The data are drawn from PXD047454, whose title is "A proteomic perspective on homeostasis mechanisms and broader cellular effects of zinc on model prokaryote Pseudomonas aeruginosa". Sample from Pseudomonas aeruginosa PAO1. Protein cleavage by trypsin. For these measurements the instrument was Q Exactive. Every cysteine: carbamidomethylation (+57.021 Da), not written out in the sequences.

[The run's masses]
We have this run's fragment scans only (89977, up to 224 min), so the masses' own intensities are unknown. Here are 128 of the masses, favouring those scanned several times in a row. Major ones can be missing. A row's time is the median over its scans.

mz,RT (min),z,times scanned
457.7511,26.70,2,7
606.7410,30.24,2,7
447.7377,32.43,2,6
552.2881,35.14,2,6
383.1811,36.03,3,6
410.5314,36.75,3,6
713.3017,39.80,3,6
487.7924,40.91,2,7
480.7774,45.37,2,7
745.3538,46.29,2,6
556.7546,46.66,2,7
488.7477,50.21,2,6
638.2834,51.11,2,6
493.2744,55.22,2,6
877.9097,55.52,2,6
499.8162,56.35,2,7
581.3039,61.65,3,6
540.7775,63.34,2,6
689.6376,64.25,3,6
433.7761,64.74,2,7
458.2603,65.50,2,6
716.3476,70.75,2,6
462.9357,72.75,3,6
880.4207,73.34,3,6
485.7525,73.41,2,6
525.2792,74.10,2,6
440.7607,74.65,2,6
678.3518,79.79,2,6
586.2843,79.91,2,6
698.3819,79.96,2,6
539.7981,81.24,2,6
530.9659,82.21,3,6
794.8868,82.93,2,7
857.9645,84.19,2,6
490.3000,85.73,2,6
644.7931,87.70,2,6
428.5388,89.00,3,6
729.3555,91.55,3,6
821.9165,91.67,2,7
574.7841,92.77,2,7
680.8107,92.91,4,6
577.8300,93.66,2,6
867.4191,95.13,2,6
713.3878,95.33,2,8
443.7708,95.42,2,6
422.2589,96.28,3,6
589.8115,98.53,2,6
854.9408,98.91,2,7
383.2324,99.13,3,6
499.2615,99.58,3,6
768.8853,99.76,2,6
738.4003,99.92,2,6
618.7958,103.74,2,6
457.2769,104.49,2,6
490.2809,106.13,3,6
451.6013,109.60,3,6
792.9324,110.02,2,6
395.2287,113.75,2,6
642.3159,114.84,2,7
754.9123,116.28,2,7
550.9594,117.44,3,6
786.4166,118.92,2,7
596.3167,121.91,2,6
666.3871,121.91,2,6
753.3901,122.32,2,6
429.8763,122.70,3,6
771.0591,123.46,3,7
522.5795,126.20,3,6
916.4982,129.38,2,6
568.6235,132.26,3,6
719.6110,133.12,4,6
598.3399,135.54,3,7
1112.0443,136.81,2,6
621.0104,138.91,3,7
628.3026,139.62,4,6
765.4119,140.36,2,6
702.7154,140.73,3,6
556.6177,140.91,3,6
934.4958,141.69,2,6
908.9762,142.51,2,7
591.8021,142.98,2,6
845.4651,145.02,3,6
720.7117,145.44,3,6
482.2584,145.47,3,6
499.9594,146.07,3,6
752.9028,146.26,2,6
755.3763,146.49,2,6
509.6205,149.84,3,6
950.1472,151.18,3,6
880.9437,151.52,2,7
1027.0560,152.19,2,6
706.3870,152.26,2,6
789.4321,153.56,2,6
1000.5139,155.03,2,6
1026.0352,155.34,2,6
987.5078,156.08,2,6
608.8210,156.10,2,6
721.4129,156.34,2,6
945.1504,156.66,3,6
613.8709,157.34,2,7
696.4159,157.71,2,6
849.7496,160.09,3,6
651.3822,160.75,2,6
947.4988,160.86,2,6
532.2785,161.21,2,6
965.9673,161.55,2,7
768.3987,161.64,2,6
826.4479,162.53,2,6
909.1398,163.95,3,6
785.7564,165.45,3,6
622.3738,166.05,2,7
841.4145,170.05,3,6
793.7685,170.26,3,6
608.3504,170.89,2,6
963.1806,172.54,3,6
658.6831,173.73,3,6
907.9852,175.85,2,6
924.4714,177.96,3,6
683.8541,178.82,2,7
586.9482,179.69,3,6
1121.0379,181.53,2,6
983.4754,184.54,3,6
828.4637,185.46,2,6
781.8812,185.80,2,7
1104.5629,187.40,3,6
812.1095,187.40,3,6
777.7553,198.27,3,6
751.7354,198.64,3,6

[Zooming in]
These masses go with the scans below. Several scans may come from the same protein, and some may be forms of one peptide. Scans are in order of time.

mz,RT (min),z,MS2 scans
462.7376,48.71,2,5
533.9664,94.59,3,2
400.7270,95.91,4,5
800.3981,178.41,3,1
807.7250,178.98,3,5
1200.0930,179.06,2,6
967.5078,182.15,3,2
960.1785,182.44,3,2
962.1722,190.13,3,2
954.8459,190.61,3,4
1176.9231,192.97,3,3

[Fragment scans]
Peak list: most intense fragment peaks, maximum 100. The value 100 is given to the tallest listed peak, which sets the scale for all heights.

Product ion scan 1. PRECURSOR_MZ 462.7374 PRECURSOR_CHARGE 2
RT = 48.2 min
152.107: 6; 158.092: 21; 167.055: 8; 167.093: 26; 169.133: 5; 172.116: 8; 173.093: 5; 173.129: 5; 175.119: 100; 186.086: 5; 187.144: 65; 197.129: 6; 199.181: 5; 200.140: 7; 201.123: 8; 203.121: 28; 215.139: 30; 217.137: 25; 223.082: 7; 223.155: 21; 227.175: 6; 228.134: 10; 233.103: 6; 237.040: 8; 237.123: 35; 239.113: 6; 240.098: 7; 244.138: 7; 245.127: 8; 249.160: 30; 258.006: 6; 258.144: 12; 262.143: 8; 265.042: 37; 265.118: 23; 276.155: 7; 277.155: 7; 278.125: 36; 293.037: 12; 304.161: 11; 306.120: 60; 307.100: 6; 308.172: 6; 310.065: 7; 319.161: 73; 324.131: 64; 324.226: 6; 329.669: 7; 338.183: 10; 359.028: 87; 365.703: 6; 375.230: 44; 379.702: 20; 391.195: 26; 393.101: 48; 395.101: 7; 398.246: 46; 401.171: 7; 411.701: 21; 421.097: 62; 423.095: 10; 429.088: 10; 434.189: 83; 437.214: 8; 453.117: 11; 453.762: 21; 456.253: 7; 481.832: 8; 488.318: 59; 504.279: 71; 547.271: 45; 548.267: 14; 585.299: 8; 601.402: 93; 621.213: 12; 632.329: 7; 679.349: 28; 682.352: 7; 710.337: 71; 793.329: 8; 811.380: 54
Peak assignments: 262.143 y2; 319.161 y3; 434.189 y4; 547.271 y5; 710.337 y6; 811.380 y7; 215.139 b2; 197.129 b2-H2O; 187.144 a2
Suggested sequence: ITYIDGDK (0.99)
Source protein: Citrate synthase (gltA, P14165)

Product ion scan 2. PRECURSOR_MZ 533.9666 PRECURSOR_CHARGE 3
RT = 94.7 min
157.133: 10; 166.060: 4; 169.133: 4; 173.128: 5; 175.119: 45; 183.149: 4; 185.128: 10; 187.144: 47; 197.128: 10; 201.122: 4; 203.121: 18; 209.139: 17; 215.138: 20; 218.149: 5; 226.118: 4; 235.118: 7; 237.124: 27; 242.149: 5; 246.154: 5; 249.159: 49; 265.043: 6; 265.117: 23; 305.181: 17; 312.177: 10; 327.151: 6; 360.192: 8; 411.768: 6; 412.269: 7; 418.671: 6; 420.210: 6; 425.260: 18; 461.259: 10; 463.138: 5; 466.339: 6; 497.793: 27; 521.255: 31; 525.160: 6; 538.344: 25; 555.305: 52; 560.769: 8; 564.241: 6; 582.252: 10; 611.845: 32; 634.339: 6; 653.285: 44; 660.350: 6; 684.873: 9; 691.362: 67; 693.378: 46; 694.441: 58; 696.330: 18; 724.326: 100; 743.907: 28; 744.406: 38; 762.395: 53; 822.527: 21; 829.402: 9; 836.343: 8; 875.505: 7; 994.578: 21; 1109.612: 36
Compared with scan 1, this peptide measures about 675.42 Da heavier. Recurring here: scan 1's b2. Moved by the same mass: that scan's y3 to 994.578 (y9 here), y4 to 1109.612 (y10 here).
Peak assignments: 175.119 y1; 312.177 y2; 425.260 y3; 538.344 y4; 694.441 y6; 822.527 y7; 411.768 y7++; 994.578 y9; 497.793 y9++; 1109.612 y10; 555.305 y10++; 611.845 y11++; 693.378 y12++; 743.907 y13++; 215.138 b2; 197.128 b2-H2O; 360.192 b3-H2O; 187.144 a2; 237.124 TY-CO internal; 265.117 TY internal; 744.406 y13++ 13C
Suggested sequence: ITYIDGDKGVLLHR (0.99)
Source protein: Citrate synthase (gltA, P14165)
Probably mixed in: HVTDEAALAGLTDSAK, charge 3, m/z 533.61; its peaks: 218.149 y2; 305.181 y3; 420.210 y4; 521.255 y5; 582.252 b5; 634.339 y6; 653.285 b6; 691.362 y7; 724.326 b7; 762.395 y8

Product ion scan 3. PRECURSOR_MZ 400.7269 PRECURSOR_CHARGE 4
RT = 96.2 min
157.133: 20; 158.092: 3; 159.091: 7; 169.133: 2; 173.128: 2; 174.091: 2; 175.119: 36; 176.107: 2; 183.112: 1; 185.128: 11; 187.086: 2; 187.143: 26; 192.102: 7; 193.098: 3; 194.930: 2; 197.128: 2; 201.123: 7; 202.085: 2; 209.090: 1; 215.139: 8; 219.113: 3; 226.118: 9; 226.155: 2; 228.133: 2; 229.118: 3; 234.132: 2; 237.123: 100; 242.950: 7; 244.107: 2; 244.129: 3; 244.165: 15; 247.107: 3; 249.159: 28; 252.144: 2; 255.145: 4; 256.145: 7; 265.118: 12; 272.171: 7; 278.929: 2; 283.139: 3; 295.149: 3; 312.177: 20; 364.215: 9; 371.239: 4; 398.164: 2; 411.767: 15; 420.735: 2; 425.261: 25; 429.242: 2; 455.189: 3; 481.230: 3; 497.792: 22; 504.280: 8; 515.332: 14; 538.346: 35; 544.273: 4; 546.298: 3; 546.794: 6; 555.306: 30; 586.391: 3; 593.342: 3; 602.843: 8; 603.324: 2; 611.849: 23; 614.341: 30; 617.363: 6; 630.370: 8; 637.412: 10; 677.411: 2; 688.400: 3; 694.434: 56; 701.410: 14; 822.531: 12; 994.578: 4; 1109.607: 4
The same neutral mass as scan 2, at another charge. Shared peaks include scan 2's y6, y7, y7++, y9, y9++, y10, y10++ and y11++.
Peak assignments: 175.119 y1; 312.177 y2; 425.261 y3; 538.346 y4; 637.412 y5; 694.434 y6; 822.531 y7; 411.767 y7++; 994.578 y9; 497.792 y9++; 1109.607 y10; 555.306 y10++; 611.849 y11++; 215.139 b2; 158.092 y1-NH3; 295.149 y2-NH3; 677.411 y6-NH3; 546.298 y10-H2O++; 546.794 y10-NH3++; 602.843 y11-H2O++; 197.128 b2-H2O; 187.143 a2; 201.123 ID-CO internal; 229.118 ID internal; 237.123 TY-CO internal; 244.129 DK internal; 247.107 TY-H2O internal; 265.118 TY internal
Suggested sequence: ITYIDGDKGVLLHR (0.99)
Source protein: Citrate synthase (gltA, P14165)

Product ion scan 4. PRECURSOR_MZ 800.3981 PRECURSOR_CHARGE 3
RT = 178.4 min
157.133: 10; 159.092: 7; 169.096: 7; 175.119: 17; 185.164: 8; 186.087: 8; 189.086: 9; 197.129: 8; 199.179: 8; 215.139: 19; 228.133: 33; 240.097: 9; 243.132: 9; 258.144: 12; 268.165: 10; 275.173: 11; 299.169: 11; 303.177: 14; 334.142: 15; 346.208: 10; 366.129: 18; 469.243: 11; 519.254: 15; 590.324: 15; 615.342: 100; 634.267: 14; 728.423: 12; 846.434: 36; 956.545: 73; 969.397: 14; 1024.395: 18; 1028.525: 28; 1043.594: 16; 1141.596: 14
Peak assignments: 275.173 y2; 346.208 y3; 615.342 y6; 728.423 y7; 1028.525 y10; 366.129 b3; 258.144 y2-NH3; 299.169 y6-H2O++
Suggested sequence: SDYLETCYLLLNGELPTAAQK (0.90)
Source protein: Citrate synthase (gltA, P14165)

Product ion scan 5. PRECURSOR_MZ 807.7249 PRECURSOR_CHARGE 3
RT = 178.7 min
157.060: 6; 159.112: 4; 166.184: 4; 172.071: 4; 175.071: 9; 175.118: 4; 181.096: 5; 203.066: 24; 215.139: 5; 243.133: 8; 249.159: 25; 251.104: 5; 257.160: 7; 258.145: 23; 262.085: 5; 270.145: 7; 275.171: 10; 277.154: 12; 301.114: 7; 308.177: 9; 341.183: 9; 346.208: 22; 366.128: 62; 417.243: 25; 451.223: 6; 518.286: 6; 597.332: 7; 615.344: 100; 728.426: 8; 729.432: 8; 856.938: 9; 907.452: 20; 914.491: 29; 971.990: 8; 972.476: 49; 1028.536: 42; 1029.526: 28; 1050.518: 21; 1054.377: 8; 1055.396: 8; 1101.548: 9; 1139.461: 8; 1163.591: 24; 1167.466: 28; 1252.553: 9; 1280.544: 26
Peak assignments: -
Suggested sequence: unknown

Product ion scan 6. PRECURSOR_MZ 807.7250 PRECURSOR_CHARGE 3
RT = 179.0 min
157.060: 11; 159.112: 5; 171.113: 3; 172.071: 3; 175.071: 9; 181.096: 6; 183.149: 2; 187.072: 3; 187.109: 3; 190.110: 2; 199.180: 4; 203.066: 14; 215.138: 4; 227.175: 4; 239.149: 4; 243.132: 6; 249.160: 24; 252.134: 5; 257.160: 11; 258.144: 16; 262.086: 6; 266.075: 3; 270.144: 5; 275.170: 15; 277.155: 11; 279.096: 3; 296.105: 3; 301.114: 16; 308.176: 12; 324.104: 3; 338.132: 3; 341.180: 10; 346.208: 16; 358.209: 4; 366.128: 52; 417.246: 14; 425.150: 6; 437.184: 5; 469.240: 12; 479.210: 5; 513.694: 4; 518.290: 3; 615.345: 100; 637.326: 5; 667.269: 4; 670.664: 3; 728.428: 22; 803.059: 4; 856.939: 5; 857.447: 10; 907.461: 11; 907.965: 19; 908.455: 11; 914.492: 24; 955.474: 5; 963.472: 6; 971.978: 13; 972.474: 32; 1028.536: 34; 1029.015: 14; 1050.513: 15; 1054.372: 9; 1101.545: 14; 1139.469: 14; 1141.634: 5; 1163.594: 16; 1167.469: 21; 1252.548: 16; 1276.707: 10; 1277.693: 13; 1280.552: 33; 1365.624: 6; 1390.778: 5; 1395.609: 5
Peak assignments: -
Suggested sequence: none found

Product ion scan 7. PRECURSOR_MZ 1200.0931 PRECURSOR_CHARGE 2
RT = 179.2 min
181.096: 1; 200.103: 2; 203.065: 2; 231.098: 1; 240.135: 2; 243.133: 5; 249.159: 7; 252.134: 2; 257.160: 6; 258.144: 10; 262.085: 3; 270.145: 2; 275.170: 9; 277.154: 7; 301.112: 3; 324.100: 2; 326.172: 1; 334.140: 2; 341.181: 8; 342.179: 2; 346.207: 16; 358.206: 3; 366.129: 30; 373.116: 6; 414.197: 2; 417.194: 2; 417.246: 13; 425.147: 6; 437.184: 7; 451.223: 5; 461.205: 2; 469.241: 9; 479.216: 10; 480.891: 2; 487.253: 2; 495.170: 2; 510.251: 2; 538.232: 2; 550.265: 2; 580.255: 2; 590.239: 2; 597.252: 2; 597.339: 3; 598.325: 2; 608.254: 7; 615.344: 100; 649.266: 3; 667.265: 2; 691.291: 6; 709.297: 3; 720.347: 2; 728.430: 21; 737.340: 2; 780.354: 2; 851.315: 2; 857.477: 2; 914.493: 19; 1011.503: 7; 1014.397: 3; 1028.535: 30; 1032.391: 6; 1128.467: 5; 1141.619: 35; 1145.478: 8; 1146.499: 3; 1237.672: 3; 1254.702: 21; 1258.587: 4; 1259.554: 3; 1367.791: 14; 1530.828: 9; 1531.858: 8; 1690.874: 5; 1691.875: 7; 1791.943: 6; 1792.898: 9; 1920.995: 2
Same neutral mass as scan 4, at another charge. Recurring here: that scan's b3, y2, y3, y6, y7 and y10.
Peak assignments: 275.170 y2; 346.207 y3; 417.246 y4; 615.344 y6; 728.430 y7; 857.477 y8; 914.493 y9; 1028.535 y10; 1141.619 y11; 1254.702 y12; 1367.791 y13; 1690.874 y15; 1791.943 y16; 203.065 b2; 366.129 b3; 479.216 b4; 608.254 b5; 709.297 b6; 1032.391 b8; 1145.478 b9; 257.160 y2-H2O; 258.144 y2-NH3; 597.339 y6-H2O; 598.325 y6-NH3; 1011.503 y10-NH3; 1237.672 y12-NH3; 461.205 b4-H2O; 590.239 b5-H2O; 691.291 b6-H2O; 851.315 b7-H2O; 1014.397 b8-H2O; 200.103 AQ internal; 231.098 ET internal; 243.133 LE internal; 249.159 YL-CO internal; 252.134 PTA-H2O internal; 262.085 TC internal; 270.145 PTA internal; 277.154 YL internal; 301.112 NGE internal; 324.100 CY internal; 341.181 PTAA internal; 414.197 LNGE internal; 425.147 TCY internal; 437.184 CYL internal; 469.241 PTAAQ internal; 538.232 TCYL internal; 550.265 CYLL internal; 1691.875 y15 13C
Suggested sequence: SDYLETCYLLLNGELPTAAQK (0.99)
Source protein: Citrate synthase (gltA, P14165)

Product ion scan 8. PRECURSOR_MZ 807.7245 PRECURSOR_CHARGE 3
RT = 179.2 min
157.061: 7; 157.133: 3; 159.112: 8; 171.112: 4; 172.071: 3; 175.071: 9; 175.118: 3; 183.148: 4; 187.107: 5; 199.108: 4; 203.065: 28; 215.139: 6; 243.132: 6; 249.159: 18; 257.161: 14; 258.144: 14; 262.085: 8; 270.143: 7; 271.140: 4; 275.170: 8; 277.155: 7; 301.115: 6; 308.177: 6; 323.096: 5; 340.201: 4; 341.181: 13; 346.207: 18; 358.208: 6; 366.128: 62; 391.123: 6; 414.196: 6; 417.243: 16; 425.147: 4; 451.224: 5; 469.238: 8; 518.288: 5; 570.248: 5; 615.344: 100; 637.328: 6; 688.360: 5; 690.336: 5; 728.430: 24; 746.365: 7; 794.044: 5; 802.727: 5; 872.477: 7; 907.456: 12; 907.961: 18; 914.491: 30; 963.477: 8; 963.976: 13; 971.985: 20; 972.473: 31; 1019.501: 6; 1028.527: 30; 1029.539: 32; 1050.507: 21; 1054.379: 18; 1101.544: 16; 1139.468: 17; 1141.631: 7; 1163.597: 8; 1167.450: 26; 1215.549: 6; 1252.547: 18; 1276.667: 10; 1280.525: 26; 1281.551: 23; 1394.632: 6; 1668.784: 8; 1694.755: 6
Compared with scan 4, this peptide measures about 21.98 Da heavier. Recurring here: scan 4's b3, y2, y3, y6, y7 and y10.
Peak assignments: 275.170 y2; 346.207 y3; 417.243 y4; 518.288 y5; 615.344 y6; 308.177 y6++; 728.430 y7; 914.491 y9; 1028.527 y10; 1141.631 y11; 971.985 y17++; 203.065 b2; 366.128 b3; 1054.379 b8; 1167.450 b9; 1280.525 b10; 257.161 y2-H2O; 258.144 y2-NH3; 963.477 y17-NH3++; 1019.501 y18-H2O++; 1101.544 y19-NH3++; 175.071 a2; 1139.468 a9; 1252.547 a10; 171.112 PT-CO internal; 172.071 NG internal; 199.108 PT internal; 215.139 EL-CO internal; 243.132 EL internal; 249.159 YL-CO internal; 262.085 TC internal; 270.143 PTA internal; 271.140 AAQ internal; 277.155 YL internal; 301.115 NGE internal; 341.181 PTAA internal; 414.196 LNGE internal; 425.147 TCY internal; 469.238 PTAAQ internal; 963.976 y17-NH3++ 13C; 1029.539 y10 13C
Suggested sequence: SDYLETCYLLLNGELPTAAQK with a sodium ion in place of a proton (+21.982 Da); the site is not settled (0.90)
Source protein: Citrate synthase (gltA, P14165)

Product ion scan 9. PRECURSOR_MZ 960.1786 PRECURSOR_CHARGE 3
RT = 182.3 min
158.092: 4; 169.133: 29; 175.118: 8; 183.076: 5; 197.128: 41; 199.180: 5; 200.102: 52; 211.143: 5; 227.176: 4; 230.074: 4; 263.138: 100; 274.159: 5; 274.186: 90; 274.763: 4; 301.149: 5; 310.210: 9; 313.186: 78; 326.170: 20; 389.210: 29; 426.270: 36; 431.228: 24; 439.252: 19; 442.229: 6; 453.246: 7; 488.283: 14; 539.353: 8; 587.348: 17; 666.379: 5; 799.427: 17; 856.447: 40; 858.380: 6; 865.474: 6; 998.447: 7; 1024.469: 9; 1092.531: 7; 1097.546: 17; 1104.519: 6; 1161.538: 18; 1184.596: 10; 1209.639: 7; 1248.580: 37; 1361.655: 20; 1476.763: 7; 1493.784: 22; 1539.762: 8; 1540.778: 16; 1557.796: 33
Peak assignments: 175.118 y1; 274.186 y2; 389.210 y3; 488.283 y4; 587.348 y5; 799.427 y7; 856.447 y8; 1104.519 y10; 1161.538 y11; 1248.580 y12; 1361.655 y13; 1557.796 y15; 200.102 b2; 313.186 b3; 426.270 b4; 539.353 b5; 158.092 y1-NH3; 1493.784 y15-CH4SO; 1539.762 y15-H2O; 1540.778 y15-NH3; 1097.546 y22-NH3++; 183.076 b2-NH3; 865.474 b9-H2O; 169.133 PV-CO internal; 197.128 PV internal; 199.180 LI-CO internal; 211.143 LP internal; 227.176 LI internal; 310.210 LPV internal; 326.170 PVE internal; 439.252 PVEL internal
Suggested sequence: AQLIIEGSAPVELPVLSGTM[+15.9949]GPDVVDVR (0.99)
Source protein: Citrate synthase (gltA, P14165)

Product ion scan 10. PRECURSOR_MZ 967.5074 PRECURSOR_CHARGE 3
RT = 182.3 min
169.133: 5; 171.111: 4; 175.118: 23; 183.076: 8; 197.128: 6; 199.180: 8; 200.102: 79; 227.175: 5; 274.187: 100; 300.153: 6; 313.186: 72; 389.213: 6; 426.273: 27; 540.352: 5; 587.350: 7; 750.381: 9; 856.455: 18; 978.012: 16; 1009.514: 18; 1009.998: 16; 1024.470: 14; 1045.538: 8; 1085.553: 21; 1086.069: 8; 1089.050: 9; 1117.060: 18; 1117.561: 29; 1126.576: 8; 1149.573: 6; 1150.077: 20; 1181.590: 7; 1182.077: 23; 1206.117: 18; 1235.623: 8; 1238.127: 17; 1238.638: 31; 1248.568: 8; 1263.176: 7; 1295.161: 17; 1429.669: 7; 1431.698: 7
Peak assignments: 175.118 y1; 274.187 y2; 389.213 y3; 587.350 y5; 856.455 y8; 1009.514 y19++; 1117.060 y22++; 1181.590 y23++; 1238.127 y24++; 200.102 b2; 313.186 b3; 426.273 b4; 1149.573 y23-CH4SO++; 1206.117 y24-CH4SO++; 183.076 b2-NH3; 169.133 PV-CO internal; 197.128 PV internal; 199.180 LI-CO internal; 227.175 LI internal; 300.153 IEG internal; 1117.561 y22++ 13C; 1238.638 y24++ 13C
Suggested sequence: AQLIIEGSAPVELPVLSGTM[+15.9949]GPDVVDVR, carrying a sodium ion in place of a proton (+21.982 Da) at an undetermined site (0.40) or something unlisted (0.60)
Source protein: Citrate synthase (gltA, P14165), if the peptide is right

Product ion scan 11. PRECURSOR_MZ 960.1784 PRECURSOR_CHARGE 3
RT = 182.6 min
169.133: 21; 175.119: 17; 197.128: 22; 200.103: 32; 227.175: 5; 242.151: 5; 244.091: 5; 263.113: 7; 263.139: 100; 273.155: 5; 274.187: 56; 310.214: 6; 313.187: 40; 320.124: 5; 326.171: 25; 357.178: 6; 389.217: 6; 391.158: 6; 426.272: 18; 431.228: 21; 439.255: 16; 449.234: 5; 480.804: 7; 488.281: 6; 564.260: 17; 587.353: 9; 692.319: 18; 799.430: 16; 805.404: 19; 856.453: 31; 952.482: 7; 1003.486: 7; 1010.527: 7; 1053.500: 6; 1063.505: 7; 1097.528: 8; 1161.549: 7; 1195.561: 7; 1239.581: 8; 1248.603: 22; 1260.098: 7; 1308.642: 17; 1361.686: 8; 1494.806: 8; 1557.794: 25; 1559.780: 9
Same precursor as scan 9 and at about the same time. Shared peaks include scan 9's y3, y4, y5, y7, y8, y11, y12 and y15.
Peak assignments: 175.119 y1; 274.187 y2; 389.217 y3; 488.281 y4; 587.353 y5; 799.430 y7; 856.453 y8; 1003.486 y9; 1161.549 y11; 1248.603 y12; 1361.686 y13; 1557.794 y15; 200.103 b2; 313.187 b3; 426.272 b4; 169.133 PV-CO internal; 197.128 PV internal; 227.175 LI internal; 242.151 QL internal; 310.214 LPV internal; 326.171 PVE internal; 439.255 PVEL internal
Suggested sequence: AQLIIEGSAPVELPVLSGTM[+15.9949]GPDVVDVR (0.99)
Source protein: Citrate synthase (gltA, P14165)

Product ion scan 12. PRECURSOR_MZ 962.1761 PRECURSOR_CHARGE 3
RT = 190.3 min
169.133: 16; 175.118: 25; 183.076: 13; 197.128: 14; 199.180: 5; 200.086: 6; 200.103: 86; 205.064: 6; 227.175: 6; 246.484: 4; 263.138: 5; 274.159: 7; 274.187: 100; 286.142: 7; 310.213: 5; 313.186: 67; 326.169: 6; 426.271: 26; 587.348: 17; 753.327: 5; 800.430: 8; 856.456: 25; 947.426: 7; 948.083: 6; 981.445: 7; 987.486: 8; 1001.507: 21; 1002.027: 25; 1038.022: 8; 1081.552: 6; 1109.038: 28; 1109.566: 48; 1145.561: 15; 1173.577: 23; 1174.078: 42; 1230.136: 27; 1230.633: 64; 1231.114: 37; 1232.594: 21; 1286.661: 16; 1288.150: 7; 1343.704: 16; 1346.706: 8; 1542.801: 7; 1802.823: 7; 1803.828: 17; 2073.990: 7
Relative to scan 9, this peptide measures about 5.99 Da heavier. Shared peaks include scan 9's b2, b3, b4, y1, y2, y5 and y8.
Peak assignments: 175.118 y1; 274.187 y2; 587.348 y5; 856.456 y8; 987.486 y9; 1145.561 y11; 1232.594 y12; 1001.507 y19++; 1173.577 y23++; 1230.136 y24++; 1286.661 y25++; 200.103 b2; 313.186 b3; 426.271 b4; 1230.633 b12; 1343.704 b13; 183.076 b2-NH3; 169.133 PV-CO internal; 197.128 PV internal; 199.180 LI-CO internal; 227.175 LI internal; 310.213 LPV internal; 1174.078 y23++ 13C
Suggested sequence: AQLIIEGSAPVELPVLSGTMGPDVVDVR plus a sodium ion in place of a proton (+21.982 Da), site not determined (0.90)
Source protein: Citrate synthase (gltA, P14165)

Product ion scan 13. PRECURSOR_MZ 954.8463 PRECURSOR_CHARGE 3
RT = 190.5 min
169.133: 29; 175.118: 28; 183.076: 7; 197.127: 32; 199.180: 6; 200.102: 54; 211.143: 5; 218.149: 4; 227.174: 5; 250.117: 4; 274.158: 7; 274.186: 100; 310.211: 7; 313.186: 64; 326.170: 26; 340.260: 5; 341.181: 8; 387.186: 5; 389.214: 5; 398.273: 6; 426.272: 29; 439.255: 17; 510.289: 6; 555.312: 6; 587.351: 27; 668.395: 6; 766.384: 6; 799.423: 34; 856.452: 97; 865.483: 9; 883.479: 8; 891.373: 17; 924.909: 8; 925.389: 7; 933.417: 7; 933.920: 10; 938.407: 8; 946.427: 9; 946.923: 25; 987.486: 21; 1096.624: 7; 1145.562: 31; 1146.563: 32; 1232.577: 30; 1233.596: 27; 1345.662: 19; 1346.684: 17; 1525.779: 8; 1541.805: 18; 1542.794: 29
Relative to scan 11, the neutral mass is about 16.00 Da lighter. The peaks in common include that scan's b3, b4, y1, y2, y3, y5, y7 and y8. Shifted by that mass: that scan's y9 to 987.486, y11 to 1145.562, y13 to 1345.662, y15 to 1541.805.
Peak assignments: 175.118 y1; 274.186 y2; 389.214 y3; 587.351 y5; 799.423 y7; 856.452 y8; 987.486 y9; 1145.562 y11; 1232.577 y12; 1345.662 y13; 1541.805 y15; 200.102 b2; 313.186 b3; 426.272 b4; 668.395 b6; 883.479 b9; 183.076 b2-NH3; 865.483 b9-H2O; 398.273 a4; 169.133 PV-CO internal; 197.127 PV internal; 199.180 LI-CO internal; 211.143 LP internal; 227.174 LI internal; 310.211 LPV internal; 326.170 PVE internal; 340.260 LII internal; 387.186 IEGS internal; 439.255 PVEL internal; 555.312 PVLSGT internal; 1146.563 y11 13C
Suggested sequence: AQLIIEGSAPVELPVLSGTMGPDVVDVR (0.99)
Source protein: Citrate synthase (gltA, P14165)

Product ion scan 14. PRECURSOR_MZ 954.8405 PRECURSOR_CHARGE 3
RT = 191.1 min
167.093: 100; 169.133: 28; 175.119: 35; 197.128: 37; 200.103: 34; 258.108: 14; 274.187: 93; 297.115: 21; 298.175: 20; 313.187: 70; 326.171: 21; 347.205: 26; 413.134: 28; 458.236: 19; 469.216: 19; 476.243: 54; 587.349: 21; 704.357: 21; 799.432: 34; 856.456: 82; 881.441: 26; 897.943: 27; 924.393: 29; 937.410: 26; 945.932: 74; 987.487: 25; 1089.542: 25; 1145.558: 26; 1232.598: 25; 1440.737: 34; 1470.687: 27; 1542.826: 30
The same precursor as scan 13. The peaks in common include that scan's y1, y2, y5, y7, y8, y9, y11 and y12.
Peak assignments: 175.119 y1; 274.187 y2; 587.349 y5; 799.432 y7; 856.456 y8; 987.487 y9; 1145.558 y11; 1232.598 y12; 200.103 b2; 313.187 b3; 169.133 PV-CO internal; 197.128 PV internal; 326.171 PVE internal
Suggested sequence: AQLIIEGSAPVELPVLSGTMGPDVVDVR (0.90)
Source protein: Citrate synthase (gltA, P14165)

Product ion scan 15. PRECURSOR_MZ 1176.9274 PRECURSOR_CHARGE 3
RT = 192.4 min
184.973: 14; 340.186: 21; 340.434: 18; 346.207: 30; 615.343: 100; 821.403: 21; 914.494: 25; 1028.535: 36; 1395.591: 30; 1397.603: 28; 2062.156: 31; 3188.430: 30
Peak assignments: 346.207 y3; 615.343 y6; 914.494 y9; 1028.535 y10; 340.186 PIE internal
Suggested sequence: GYPIEQLAEKSDYLETCYLLLNGELPTAAQK at M+1 (0.60) or something unlisted (0.40)
Source protein: Citrate synthase (gltA, P14165), if the peptide is right

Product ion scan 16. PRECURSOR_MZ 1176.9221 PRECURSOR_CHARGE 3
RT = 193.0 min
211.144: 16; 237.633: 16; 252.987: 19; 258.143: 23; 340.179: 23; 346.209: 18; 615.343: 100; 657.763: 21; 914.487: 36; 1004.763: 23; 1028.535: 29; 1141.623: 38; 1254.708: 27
Peak assignments: 346.209 y3; 615.343 y6; 914.487 y9; 1028.535 y10; 1141.623 y11; 1254.708 y12; 258.143 y2-NH3; 211.144 PI internal
Suggested sequence: GYPIEQLAEKSDYLETCYLLLNGELPTAAQK at M+1 (0.50) or GYPIEQ[+0.9840]LAEKSDYLETCYLLLNGELPTAAQK (0.10) or something unlisted (0.40)
Deamidation and a 13C precursor both add about 1 Da.
Source protein: Citrate synthase (gltA, P14165), if the peptide is right

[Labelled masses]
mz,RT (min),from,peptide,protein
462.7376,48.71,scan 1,ITYIDGDK,gltA
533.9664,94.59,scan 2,ITYIDGDKGVLLHR,gltA
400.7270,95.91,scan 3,ITYIDGDKGVLLHR,gltA
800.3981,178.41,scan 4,SDYLETCYLLLNGELPTAAQK,gltA
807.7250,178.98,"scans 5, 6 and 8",SDYLETCYLLLNGELPTAAQK + a sodium ion in place of a proton (+21.982 Da) (site open),gltA
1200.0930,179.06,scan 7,SDYLETCYLLLNGELPTAAQK,gltA
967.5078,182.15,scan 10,AQLIIEGSAPVELPVLSGTM[+15.9949]GPDVVDVR with a sodium ion in place of a proton (+21.982 Da); the site is not settled (only a guess),"gltA, if the peptide is right"
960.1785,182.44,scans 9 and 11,AQLIIEGSAPVELPVLSGTM[+15.9949]GPDVVDVR,gltA
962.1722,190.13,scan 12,"AQLIIEGSAPVELPVLSGTMGPDVVDVR, carrying a sodium ion in place of a proton (+21.982 Da) at an undetermined site",gltA
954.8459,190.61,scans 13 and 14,AQLIIEGSAPVELPVLSGTMGPDVVDVR,gltA
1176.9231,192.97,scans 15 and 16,GYPIEQLAEKSDYLETCYLLLNGELPTAAQK at M+1 (uncertain),"gltA, if the peptide is right"

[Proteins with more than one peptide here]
- Scans 1, 2, 3, 4, 7, 8, 9, 11, 12, 13 and 14: 4 peptides of Citrate synthase (gltA, P14165). These scans cover residues 6-33, 57-70 and 81-101 of its 428 residues. Scans 10, 15 and 16 may belong here too.